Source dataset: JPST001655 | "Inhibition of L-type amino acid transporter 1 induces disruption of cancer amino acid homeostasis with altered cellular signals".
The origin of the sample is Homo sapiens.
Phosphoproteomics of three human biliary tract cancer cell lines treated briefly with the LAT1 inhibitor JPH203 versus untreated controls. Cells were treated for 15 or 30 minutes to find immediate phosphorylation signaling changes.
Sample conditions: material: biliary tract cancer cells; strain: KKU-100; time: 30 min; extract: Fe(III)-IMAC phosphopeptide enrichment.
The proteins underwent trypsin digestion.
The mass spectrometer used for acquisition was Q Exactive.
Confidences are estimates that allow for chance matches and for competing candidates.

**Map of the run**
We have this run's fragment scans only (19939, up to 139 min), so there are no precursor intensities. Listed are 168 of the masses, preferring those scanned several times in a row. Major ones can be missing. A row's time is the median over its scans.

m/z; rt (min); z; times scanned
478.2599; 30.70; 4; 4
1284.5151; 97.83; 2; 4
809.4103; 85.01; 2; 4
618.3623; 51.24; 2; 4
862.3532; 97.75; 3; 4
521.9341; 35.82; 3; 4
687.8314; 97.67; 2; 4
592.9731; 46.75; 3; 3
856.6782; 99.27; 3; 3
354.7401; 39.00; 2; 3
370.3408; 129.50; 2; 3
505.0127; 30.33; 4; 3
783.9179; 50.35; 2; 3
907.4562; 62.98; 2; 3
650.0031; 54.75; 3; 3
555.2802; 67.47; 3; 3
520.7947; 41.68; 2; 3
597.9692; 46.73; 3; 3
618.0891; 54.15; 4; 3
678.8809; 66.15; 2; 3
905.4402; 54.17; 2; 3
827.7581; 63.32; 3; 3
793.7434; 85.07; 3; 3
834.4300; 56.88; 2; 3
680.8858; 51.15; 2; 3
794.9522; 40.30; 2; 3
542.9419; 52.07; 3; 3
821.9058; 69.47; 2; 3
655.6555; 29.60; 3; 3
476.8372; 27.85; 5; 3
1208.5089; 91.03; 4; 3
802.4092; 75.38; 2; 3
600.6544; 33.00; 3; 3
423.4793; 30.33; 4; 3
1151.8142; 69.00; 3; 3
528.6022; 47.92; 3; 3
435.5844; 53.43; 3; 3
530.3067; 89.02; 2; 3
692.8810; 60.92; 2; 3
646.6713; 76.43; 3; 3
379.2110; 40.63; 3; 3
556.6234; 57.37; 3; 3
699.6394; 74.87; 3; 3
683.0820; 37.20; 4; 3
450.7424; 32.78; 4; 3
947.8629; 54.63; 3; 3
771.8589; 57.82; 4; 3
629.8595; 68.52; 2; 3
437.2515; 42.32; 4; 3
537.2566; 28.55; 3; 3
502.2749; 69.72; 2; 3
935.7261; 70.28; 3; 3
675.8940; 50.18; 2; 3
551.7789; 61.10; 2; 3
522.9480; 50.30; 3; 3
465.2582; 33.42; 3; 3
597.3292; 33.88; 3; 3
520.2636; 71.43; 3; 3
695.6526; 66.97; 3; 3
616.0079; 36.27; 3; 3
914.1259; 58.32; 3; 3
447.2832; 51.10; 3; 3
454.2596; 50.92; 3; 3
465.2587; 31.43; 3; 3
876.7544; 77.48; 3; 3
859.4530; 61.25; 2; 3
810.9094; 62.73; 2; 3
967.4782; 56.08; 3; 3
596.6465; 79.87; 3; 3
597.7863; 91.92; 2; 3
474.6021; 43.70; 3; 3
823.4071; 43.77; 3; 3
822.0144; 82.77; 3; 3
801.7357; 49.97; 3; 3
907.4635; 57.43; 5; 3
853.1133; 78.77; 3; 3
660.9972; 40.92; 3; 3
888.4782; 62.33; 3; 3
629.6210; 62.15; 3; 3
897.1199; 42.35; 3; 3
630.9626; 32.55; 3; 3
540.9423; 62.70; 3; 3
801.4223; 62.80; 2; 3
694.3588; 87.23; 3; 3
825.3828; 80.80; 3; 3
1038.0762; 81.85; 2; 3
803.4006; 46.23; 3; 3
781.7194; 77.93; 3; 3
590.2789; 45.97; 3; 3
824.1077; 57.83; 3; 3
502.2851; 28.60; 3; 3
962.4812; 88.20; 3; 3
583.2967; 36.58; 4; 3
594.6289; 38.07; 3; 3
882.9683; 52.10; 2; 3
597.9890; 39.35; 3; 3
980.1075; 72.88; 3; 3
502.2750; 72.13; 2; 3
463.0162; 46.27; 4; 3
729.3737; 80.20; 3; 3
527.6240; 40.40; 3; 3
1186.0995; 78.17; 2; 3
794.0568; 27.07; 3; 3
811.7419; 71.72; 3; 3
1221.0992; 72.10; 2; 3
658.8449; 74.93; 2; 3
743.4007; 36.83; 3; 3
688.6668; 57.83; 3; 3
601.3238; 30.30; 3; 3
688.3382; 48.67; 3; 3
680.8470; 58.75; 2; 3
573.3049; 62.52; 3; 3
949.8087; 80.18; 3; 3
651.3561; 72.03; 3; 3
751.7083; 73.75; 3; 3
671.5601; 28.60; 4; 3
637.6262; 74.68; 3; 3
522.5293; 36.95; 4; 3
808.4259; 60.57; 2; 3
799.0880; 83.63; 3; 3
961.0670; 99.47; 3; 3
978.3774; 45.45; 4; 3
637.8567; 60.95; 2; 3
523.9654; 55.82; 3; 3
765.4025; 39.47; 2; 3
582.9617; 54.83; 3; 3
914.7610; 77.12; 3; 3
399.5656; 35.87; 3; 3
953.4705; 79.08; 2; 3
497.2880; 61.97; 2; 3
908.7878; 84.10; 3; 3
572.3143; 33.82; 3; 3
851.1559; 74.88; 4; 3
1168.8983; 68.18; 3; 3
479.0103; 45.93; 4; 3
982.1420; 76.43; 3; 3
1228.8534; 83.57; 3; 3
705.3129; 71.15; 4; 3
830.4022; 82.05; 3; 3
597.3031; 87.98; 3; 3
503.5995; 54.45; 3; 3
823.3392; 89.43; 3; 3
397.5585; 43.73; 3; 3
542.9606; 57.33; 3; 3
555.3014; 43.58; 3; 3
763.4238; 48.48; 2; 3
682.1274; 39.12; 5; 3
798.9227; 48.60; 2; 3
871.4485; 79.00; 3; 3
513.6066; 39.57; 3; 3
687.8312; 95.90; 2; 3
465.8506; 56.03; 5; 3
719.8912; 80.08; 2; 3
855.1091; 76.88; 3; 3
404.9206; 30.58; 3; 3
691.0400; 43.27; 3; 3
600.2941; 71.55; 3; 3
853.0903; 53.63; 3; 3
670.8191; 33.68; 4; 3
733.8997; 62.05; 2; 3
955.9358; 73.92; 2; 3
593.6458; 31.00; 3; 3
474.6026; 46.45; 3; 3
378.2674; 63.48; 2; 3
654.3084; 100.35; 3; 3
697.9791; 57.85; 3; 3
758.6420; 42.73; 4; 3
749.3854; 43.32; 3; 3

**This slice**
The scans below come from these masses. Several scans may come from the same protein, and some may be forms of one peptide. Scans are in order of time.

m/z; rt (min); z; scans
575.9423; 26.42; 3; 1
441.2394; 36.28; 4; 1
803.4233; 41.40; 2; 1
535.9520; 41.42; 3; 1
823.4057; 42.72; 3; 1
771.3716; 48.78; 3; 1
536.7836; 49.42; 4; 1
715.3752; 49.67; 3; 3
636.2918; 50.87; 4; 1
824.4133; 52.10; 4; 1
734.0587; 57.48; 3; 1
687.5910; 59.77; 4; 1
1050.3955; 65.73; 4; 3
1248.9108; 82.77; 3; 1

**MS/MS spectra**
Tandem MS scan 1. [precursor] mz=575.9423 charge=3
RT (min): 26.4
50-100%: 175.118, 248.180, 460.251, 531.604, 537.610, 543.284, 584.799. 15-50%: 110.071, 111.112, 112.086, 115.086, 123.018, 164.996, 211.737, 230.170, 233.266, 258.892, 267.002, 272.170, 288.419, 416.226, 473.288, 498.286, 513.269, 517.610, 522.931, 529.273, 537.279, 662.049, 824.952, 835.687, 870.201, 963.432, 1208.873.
Suggested sequence: unidentified

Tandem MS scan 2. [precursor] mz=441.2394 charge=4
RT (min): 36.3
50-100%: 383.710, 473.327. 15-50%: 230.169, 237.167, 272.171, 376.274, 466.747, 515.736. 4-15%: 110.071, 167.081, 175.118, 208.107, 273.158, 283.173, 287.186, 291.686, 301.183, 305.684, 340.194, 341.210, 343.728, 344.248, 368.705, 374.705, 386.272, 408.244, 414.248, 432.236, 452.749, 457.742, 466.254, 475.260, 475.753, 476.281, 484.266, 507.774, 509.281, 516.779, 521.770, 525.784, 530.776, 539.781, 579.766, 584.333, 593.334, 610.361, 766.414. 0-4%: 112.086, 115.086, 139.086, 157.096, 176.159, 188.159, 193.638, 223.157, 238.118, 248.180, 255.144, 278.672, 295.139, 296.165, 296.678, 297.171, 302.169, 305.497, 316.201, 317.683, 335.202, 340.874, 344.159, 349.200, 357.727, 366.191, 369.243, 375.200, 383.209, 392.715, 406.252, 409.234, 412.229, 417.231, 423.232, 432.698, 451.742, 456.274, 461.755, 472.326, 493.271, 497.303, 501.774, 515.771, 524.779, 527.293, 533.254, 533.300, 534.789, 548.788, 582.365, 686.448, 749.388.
Suggested sequence: (tmt)-RSHSS(ph)PSQIPK(tmt)
Estimated probability: 65%
Lower-ranked matches: (tmt)-RSHS(ph)SPSQIPK(tmt) - 30%
The fragments leave the site open.
Fragment ions, taking the likeliest candidate: immonium H (110.071), immonium R-NH3 (112.086), b1^2 (193.638), tag ion (230.169), y2^2 (237.167), b3-H2O^2 (296.678), b3-NH3^2 (297.171), b3^2 (305.684), b4-H2O^2 (340.194), b4^2 (349.200), y1 (376.274), b5-H3PO4^2 (383.710), b1 (386.272), b6-H3PO4^2 (432.236), b5^2 (432.698), b2-NH3 (456.274), y2 (473.327), b7-H3PO4^2 (475.753), b7-H2O^2 (515.736), b8-H3PO4^2 (539.781), b8-H2O^2 (579.766), a3 (582.365), b3-NH3 (593.334), b3 (610.361), b5-H3PO4 (766.414)

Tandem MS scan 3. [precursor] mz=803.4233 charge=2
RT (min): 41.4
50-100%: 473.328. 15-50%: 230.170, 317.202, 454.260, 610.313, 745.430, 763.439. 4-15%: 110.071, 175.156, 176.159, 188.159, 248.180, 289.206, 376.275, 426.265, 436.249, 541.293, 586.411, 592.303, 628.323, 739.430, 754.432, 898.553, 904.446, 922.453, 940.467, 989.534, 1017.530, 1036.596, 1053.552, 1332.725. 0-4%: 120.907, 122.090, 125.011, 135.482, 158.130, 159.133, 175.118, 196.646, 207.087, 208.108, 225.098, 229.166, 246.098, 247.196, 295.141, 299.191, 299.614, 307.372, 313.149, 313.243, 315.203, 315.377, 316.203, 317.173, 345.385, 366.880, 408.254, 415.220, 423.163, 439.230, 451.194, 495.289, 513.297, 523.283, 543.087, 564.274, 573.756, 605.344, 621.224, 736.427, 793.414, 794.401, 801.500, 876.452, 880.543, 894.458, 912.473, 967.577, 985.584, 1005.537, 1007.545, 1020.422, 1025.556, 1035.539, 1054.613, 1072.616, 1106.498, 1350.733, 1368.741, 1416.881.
Suggested sequence: (tmt)-SHSS(ph)PSQIPK(tmt)
Estimated probability: 95%
Fragment ions: immonium H (110.071), int. HS-H2O (207.087), int. HS (225.098), tag ion (230.170), a1 (289.206), int. PSQ-H2O (295.141), int. PSQ (313.149), b1 (317.202), y1 (376.275), a2 (426.265), b2-H2O (436.249), b2 (454.260), y2 (473.328), a3 (513.297), b3-H2O (523.283), b3 (541.293), y3 (586.411), b4-H3PO4 (610.313), p-H3PO4^2 (754.432), b6-H3PO4 (794.401), y5 (801.500), y6-H2O (880.543), y6 (898.553), b7-H3PO4 (922.453), y7-H3PO4 (967.577), b8-H3PO4 (1035.539), y8-H3PO4 (1054.613)

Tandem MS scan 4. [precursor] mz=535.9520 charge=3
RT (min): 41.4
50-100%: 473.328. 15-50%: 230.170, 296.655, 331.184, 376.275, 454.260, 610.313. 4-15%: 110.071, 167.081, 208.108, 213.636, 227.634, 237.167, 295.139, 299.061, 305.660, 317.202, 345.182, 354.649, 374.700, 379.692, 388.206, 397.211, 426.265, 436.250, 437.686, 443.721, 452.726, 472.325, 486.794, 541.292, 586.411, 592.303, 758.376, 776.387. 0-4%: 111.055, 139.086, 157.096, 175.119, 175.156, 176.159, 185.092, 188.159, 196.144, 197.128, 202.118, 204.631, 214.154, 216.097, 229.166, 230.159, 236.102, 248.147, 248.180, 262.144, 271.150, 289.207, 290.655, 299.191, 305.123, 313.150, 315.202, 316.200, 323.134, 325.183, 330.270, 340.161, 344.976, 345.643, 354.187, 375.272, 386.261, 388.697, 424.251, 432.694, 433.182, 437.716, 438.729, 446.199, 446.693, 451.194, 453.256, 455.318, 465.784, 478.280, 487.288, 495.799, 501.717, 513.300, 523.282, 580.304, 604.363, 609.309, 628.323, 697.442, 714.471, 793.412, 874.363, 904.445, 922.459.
Same neutral mass as scan 3, in a different charge state and at about the same time. Shared peaks include scan 3's b1, b2, b3, y1, y2 and y3.
Suggested sequence: (tmt)-SHSS(ph)PSQIPK(tmt)
Estimated probability: 98%
Fragment ions: immonium H (110.071), int. PS-CO (157.096), int. PS-H2O (167.081), int. PS (185.092), int. SQ (216.097), b2^2 (227.634), tag ion (230.170), y2^2 (237.167), b3-H2O^2 (262.144), b3^2 (271.150), a1 (289.207), int. PSQ-H2O (295.139), b4-H3PO4^2 (305.660), int. PSQ (313.150), b1 (317.202), b4-H2O^2 (345.643), b5-H3PO4^2 (354.187), b4^2 (354.649), y1 (376.275), a2 (426.265), b2-H2O (436.250), b6-H2O^2 (437.686), b6^2 (446.693), b2 (454.260), y2-H2O (455.318), y2 (473.328), b7-H2O^2 (501.717), a3 (513.300), b3-H2O (523.282), b3 (541.292), y3 (586.411), b4-H3PO4 (610.313), y4-NH3 (697.442), y4 (714.471), b6-H2O (874.363), b7-H3PO4 (922.459)

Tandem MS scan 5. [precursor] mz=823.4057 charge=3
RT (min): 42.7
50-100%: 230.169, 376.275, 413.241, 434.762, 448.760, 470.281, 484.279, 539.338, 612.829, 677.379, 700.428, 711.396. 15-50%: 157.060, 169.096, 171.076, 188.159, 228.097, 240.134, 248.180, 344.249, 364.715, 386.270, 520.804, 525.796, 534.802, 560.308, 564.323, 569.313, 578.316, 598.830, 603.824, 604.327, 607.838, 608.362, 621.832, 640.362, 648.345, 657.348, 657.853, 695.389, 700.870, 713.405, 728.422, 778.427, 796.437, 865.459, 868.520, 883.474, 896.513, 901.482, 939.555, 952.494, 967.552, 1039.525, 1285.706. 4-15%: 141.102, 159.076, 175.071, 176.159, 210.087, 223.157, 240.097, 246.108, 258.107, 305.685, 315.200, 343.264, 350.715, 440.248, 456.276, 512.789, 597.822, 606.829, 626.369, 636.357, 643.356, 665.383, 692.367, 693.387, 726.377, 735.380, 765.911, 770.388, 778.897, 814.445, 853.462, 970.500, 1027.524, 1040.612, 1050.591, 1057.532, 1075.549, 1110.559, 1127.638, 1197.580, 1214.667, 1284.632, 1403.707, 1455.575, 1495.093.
Suggested sequence: (tmt)-RSPSAPAATSSASS(ph)STSSYK(tmt)
Estimated probability: 80%
Lower-ranked matches: (tmt)-RSPSAPAATS(ph)SASSSTSSYK(tmt) - 5%
The fragments leave the site open.
Fragment ions, taking the likeliest candidate: int. AP-CO (141.102), int. SS-H2O (157.060), int. SA (159.076), int. AP (169.096), int. SS (175.071), int. SSA-H2O (228.097), tag ion (230.169), int. APA (240.134), int. SSA (246.108), b5^2 (364.715), y1 (376.275), b1 (386.270), b6^2 (413.241), b7-NH3^2 (440.248), b7^2 (448.760), b2-NH3 (456.276), b8^2 (484.279), b9-H2O^2 (525.796), b9^2 (534.802), y2 (539.338), b10-H2O^2 (569.313), b10^2 (578.316), y3-H2O (608.362), b11-H2O^2 (612.829), b11^2 (621.832), y3 (626.369), b4-NH3 (640.362), b12-H2O^2 (648.345), b12^2 (657.348), b12^2 M+1 (657.853), y4-H2O (695.389), a5 (700.428), b13^2 (700.870), b5-NH3 (711.396), y4 (713.405), b5 (728.422), b14-H3PO4^2 (735.380), b15-H3PO4^2 (778.897), y5-H2O (796.437), y5 (814.445), a7 (868.520), y6-H2O (883.474), b7 (896.513), y6 (901.482), a8 (939.555), b8 (967.552), y7-H3PO4 (970.500), b9-H2O (1050.591), y8-H3PO4 (1057.532)

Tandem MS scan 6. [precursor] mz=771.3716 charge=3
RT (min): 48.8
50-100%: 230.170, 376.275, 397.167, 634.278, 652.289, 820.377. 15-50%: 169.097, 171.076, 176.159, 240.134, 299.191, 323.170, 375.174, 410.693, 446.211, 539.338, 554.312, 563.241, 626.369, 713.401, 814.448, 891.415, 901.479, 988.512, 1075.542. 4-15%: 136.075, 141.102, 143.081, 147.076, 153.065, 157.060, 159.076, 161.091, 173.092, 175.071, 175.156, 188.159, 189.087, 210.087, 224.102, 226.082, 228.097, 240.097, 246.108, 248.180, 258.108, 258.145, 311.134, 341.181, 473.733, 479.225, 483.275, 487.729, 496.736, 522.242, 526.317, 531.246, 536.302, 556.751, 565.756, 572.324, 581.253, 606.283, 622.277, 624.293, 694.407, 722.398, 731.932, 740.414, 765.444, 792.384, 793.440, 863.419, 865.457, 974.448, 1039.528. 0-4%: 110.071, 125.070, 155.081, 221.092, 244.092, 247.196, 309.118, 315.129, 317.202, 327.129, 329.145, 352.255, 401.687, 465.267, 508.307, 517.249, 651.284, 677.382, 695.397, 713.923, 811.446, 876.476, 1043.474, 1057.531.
Suggested sequence: (tmt)-S(ph)PSAPAATSSASSSTSSYK(tmt)
Estimated probability: 99%
Fragment ions: immonium Y (136.075), int. AP-CO (141.102), int. AA (143.081), int. SS-CO (147.076), int. AT-H2O (155.081), int. SS-H2O (157.060), int. SA (159.076), int. TS-CO (161.091), int. AP (169.097), int. TS-H2O (171.076), int. AT (173.092), int. SS (175.071), int. TS (189.087), int. SSA-H2O (228.097), tag ion (230.170), int. APA (240.134), int. SSA (246.108), int. PAAT (341.181), y1 (376.275), b1 (397.167), b3-H3PO4 (483.275), y2 (539.338), b4-H3PO4 (554.312), b3-H2O (563.241), b3 (581.253), a4 (624.293), y3 (626.369), b4-H2O (634.278), b4 (652.289), y4-H2O (695.397), y4 (713.401), b6-H3PO4 (722.398), a6 (792.384), b7-H3PO4 (793.440), y5 (814.448), b6 (820.377), a7 (863.419), b7 (891.415), y6 (901.479), b8-H2O (974.448), y7 (988.512), y8-H2O (1057.531), y8 (1075.542)

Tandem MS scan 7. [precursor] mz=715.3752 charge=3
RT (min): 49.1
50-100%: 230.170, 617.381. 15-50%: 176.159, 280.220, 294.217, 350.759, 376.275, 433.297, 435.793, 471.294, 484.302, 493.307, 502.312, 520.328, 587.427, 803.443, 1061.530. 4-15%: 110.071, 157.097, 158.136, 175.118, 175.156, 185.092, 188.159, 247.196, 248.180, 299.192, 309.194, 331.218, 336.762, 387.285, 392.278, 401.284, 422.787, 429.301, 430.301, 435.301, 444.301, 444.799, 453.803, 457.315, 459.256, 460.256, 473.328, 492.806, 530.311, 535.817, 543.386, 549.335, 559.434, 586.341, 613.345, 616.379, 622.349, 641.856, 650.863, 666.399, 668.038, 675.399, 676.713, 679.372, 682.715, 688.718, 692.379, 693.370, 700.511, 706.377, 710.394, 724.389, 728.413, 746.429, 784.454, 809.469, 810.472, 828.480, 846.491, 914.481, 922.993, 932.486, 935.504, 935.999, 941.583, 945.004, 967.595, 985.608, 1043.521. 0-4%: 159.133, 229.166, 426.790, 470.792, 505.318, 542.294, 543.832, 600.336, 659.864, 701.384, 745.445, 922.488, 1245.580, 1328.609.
Suggested sequence: (tmt)-K(tmt)LTS(ph)DEEGEPSGK(tmt)
Estimated probability: 75%
Lower-ranked matches: (tmt)-K(tmt)LT(ph)SDEEGEPSGK(tmt) - 20%
The fragments leave the site open.
Fragment ions, taking the likeliest candidate: int. PS-CO (157.097), int. PS (185.092), tag ion (230.170), b1^2 (294.217), y4^2 (309.194), b2^2 (350.759), y1 (376.275), b3-H2O^2 (392.278), b3^2 (401.284), y2 (433.297), b4-H3PO4^2 (435.793), b5-H3PO4^2 (493.307), y3-H2O (502.312), y3 (520.328), b5^2 (542.294), a1 (559.434), b1 (587.427), y4 (617.381), b7-H3PO4^2 (622.349), b8-H3PO4^2 (650.863), p-H3PO4^3 (682.715), b2 (700.511), y5-H2O (728.413), y5 (746.429), y6 (803.443), y7-H2O (914.481), y7 (932.486), b5-H3PO4 (985.608), y8-H2O (1043.521), y8 (1061.530), y10-H3PO4 (1245.580)

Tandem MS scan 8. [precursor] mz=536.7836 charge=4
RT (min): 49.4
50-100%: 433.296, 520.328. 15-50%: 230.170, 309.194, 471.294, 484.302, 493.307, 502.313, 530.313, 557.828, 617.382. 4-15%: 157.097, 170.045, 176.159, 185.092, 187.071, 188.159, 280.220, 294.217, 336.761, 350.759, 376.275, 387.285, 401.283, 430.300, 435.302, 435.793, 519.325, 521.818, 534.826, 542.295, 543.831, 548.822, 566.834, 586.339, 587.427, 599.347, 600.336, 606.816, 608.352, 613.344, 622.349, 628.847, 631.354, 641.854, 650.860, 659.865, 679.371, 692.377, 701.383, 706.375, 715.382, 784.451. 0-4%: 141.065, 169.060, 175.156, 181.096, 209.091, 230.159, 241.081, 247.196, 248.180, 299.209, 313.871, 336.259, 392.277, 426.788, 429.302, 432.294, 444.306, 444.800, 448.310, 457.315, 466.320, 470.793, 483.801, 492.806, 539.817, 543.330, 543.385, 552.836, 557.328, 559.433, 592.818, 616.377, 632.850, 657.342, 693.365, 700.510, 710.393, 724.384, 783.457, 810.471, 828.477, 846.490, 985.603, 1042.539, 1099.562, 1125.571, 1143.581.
Suggested sequence: (tmt)-K(tmt)LTS(ph)DEEGEPSGK(tmt)
Estimated probability: 60%
Lower-ranked matches: (tmt)-K(tmt)LT(ph)SDEEGEPSGK(tmt) - 35%
The fragments leave the site open.
Fragment ions, taking the likeliest candidate: int. PS-CO (157.097), int. EG-H2O (169.060), int. PS (185.092), int. EG (187.071), tag ion (230.170), b1^2 (294.217), y4^2 (309.194), b2^2 (350.759), y1 (376.275), b3-H2O^2 (392.277), b3^2 (401.283), y2 (433.296), b4-H3PO4^2 (435.793), b5-H3PO4^2 (493.307), y3-H2O (502.313), y3 (520.328), b5^2 (542.295), b6-H3PO4^2 (557.828), a1 (559.433), b1 (587.427), b6^2 (606.816), y4 (617.382), b7-H3PO4^2 (622.349), b8-H3PO4^2 (650.860), b2 (700.510), b9-H3PO4^2 (715.382), b5-H3PO4 (985.603)

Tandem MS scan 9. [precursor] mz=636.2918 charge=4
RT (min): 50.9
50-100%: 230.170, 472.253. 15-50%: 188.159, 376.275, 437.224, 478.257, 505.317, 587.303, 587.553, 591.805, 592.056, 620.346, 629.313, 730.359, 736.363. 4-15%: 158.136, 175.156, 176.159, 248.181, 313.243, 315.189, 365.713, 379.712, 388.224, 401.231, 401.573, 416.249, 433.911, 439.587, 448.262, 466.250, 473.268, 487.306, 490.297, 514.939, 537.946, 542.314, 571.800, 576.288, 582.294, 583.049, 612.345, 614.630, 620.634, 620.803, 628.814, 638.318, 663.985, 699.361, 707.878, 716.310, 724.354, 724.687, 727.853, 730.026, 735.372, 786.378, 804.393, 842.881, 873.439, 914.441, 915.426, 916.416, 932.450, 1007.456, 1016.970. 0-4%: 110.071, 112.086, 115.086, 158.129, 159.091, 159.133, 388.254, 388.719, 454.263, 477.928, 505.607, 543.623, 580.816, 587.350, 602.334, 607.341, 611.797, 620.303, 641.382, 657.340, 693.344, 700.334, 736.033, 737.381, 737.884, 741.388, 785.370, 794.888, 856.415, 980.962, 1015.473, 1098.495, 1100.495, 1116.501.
Suggested sequence: (tmt)-WGREDK(tmt)S(ph)DQS(ph)DDEK(tmt)
Estimated probability: 99%
Fragment ions: immonium R-NH3 (112.086), immonium W (159.091), tag ion (230.170), b3^2 (315.189), y1 (376.275), b4^2 (379.712), a1 (388.254), b1 (416.249), b5^2 (437.224), b2 (473.268), y2-H2O (487.306), y2 (505.317), y3-H2O (602.334), b6-NH3^2 (607.341), p-H3PO4^4 (611.797), b3-NH3 (612.345), y3 (620.346), b8-H3PO4^2 (707.878), y4 (735.372), b4-NH3 (741.388), y5-H3PO4 (804.393), b5-NH3 (856.415), b5 (873.439), y6-H3PO4 (932.450)

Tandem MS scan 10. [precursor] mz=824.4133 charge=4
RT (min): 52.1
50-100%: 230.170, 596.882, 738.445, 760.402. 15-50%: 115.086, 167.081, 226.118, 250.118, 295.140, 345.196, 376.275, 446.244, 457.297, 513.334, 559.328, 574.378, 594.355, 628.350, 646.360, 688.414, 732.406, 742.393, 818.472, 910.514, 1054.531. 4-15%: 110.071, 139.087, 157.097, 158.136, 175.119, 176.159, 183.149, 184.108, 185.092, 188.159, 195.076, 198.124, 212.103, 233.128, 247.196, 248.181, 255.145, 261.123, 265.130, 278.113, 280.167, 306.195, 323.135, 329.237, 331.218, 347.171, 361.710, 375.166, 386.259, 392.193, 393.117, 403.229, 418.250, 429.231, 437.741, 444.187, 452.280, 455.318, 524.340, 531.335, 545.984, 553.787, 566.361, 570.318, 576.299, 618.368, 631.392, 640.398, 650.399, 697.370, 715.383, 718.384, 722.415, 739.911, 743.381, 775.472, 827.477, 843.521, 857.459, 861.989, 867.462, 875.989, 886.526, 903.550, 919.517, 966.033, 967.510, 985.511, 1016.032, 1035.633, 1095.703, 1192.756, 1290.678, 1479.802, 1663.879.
Suggested sequence: (tmt)-DTLSNPQS(ph)PQPSPYNS(ph)PK(tmt)PQHK(tmt)
Estimated probability: 95%
Fragment ions: immonium H (110.071), int. PS-CO (157.097), int. PS-H2O (167.081), int. NP-CO (184.108), int. PS (185.092), int. PQ-CO (198.124), int. NP (212.103), int. PQ (226.118), tag ion (230.170), int. PY-CO (233.128), int. YN-CO (250.118), int. PY (261.123), int. YN (278.113), b1 (345.196), int. PYN (375.166), y1 (376.275), int. PQS(ph) (393.117), a2 (418.250), b2 (446.244), int. PK(tmt) (455.318), y2 (513.334), a3 (531.335), b3 (559.328), y6^2 (596.882), a4 (618.368), b4-H2O (628.350), y7-H3PO4^2 (631.392), b4 (646.360), y8-H3PO4^2 (688.414), a5 (732.406), y4 (738.445), b5-H2O (742.393), b5-NH3 (743.381), b5 (760.402), y10-H3PO4^2 (818.472), b6 (857.459), y11-H3PO4^2 (861.989), y10^2 (867.462), y12-H3PO4^2 (910.514), b7-H2O (967.510), b7 (985.511), b8-H3PO4 (1054.531), y5 (1095.703), y6 (1192.756)

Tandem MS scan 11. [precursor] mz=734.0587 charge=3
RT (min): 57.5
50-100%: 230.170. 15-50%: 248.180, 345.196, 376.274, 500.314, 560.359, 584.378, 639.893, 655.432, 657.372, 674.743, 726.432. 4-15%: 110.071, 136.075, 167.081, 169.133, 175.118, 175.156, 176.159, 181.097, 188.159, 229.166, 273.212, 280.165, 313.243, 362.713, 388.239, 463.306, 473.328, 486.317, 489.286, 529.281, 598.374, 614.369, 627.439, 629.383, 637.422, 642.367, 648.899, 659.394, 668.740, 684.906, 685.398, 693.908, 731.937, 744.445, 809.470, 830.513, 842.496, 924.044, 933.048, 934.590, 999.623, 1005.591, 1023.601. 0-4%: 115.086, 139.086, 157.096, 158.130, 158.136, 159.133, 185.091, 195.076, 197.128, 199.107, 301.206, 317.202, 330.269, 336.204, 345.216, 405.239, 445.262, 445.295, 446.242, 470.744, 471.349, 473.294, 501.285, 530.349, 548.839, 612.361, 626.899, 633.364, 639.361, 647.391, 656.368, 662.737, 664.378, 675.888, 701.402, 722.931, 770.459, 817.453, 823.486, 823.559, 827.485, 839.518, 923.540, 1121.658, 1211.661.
Suggested sequence: (tmt)-DPSIK(tmt)PVT(ph)PS(ph)PSK(tmt)
Estimated probability: 99%
Fragment ions: tag ion (230.170), a1 (317.202), b1 (345.196), y1 (376.274), y2-H2O (445.295), y2 (463.306), b5^2 (500.314), a3 (501.285), b3 (529.281), b6^2 (548.839), y3 (560.359), b7^2 (598.374), a4 (614.369), y4-H3PO4 (629.383), b8-H3PO4^2 (639.893), b4 (642.367), int. PSIK(tmt) (655.432), p-H3PO4^3 (701.402), y5-H3PO4 (726.432), b5 (999.623)

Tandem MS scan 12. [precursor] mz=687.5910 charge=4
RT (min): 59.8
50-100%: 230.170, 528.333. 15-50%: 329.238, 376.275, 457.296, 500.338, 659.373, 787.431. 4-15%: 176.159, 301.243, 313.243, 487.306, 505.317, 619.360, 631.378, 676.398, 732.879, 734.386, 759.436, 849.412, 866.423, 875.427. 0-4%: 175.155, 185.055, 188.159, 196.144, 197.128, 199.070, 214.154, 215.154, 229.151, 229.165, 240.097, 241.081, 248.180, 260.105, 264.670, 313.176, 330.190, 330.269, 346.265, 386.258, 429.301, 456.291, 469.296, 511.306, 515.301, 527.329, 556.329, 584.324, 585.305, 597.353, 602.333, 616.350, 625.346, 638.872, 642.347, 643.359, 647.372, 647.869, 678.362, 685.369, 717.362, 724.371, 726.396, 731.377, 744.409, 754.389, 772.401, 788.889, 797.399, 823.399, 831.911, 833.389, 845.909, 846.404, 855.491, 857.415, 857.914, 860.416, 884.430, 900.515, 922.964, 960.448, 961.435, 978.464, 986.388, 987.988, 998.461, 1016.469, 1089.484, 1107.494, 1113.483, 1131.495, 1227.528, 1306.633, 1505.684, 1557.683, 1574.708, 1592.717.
Suggested sequence: (tmt)-VQAMQISS(ph)EK(tmt)EEDDNEK(tmt)
Estimated probability: 85%
Lower-ranked matches: (tmt)-VQAMQIS(ph)SEK(tmt)EEDDNEK(tmt) - 15%
The fragments leave the site open.
Fragment ions, taking the likeliest candidate: tag ion (230.170), int. MQ (260.105), a1 (301.243), b1 (329.238), y1 (376.275), a2 (429.301), b2 (457.296), y2-H2O (487.306), a3 (500.338), y2 (505.317), b3-NH3 (511.306), b3 (528.333), y3-NH3 (602.333), int. EK(tmt)E (616.350), y3 (619.360), a4 (631.378), b4-NH3 (642.347), b4 (659.373), y4-NH3 (717.362), y8-NH3^2 (724.371), int. K(tmt)EED (731.377), y8^2 (732.879), y4 (734.386), a5 (759.436), b5 (787.431), y9-NH3^2 (788.889), y9^2 (797.399), y10-H3PO4^2 (831.911), y5 (849.412), y11-H3PO4^2 (875.427), b6 (900.515), y6-H2O (960.448), y6-NH3 (961.435), y7-H2O (1089.484), y7 (1107.494)

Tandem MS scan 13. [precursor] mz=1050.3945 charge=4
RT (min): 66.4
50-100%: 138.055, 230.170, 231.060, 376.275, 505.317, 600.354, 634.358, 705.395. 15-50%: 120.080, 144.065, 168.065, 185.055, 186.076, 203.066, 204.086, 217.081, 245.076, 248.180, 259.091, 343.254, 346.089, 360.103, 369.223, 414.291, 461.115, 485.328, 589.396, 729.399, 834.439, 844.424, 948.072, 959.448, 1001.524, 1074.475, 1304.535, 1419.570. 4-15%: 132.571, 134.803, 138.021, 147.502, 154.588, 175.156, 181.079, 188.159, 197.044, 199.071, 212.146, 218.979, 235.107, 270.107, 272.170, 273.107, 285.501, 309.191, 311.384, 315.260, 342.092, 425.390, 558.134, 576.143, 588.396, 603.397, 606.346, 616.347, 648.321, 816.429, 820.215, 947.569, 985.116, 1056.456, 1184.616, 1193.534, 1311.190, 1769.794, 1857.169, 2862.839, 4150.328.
Suggested sequence: none found

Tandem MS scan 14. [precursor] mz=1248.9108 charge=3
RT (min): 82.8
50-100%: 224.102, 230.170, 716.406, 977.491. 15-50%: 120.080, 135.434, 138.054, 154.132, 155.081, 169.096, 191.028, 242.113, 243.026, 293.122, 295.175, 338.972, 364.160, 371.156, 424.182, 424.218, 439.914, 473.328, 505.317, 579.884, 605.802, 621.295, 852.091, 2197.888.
Suggested sequence: not identified

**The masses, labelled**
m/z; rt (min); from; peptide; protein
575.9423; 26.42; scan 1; not assigned; -
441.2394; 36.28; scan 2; (tmt)-RSHSS(ph)PSQIPK(tmt) (site uncertain); PEAK1
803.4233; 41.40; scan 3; (tmt)-SHSS(ph)PSQIPK(tmt); PEAK1
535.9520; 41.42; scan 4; (tmt)-SHSS(ph)PSQIPK(tmt); PEAK1
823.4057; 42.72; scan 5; (tmt)-RSPSAPAATSSASS(ph)STSSYK(tmt) (site uncertain); LRRC41
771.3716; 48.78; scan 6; (tmt)-S(ph)PSAPAATSSASSSTSSYK(tmt); LRRC41
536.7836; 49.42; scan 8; (tmt)-K(tmt)LTS(ph)DEEGEPSGK(tmt) (site uncertain); LEO1
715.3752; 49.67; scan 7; (tmt)-K(tmt)LTS(ph)DEEGEPSGK(tmt) (site uncertain); LEO1
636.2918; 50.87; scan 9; (tmt)-WGREDK(tmt)S(ph)DQS(ph)DDEK(tmt); LEO1
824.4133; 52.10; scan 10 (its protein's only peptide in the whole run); (tmt)-DTLSNPQS(ph)PQPSPYNS(ph)PK(tmt)PQHK(tmt); NEDD4L (rests on one peptide)
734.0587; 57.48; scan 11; (tmt)-DPSIK(tmt)PVT(ph)PS(ph)PSK(tmt); PEAK1
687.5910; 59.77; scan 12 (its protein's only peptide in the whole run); (tmt)-VQAMQISS(ph)EK(tmt)EEDDNEK(tmt) (site uncertain); CDV3 (rests on one peptide)
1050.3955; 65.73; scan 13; not assigned; -
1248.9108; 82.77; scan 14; not assigned; -

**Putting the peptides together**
- Scans 2, 3, 4 and 11: 3 peptides of Inactive tyrosine-protein kinase PEAK1 (PEAK1, Q9H792). These scans cover residues 845-857 and 1032-1042 of its 1746 residues.
- Scans 5 and 6: 2 peptides of Leucine-rich repeat-containing protein 41 (LRRC41, Q15345). These scans cover residues 356-375 of its 812 residues.
- Scans 7, 8 and 9: 2 peptides of RNA polymerase-associated protein LEO1 (LEO1, Q8WVC0). These scans cover residues 145-158 and 627-639 of its 666 residues.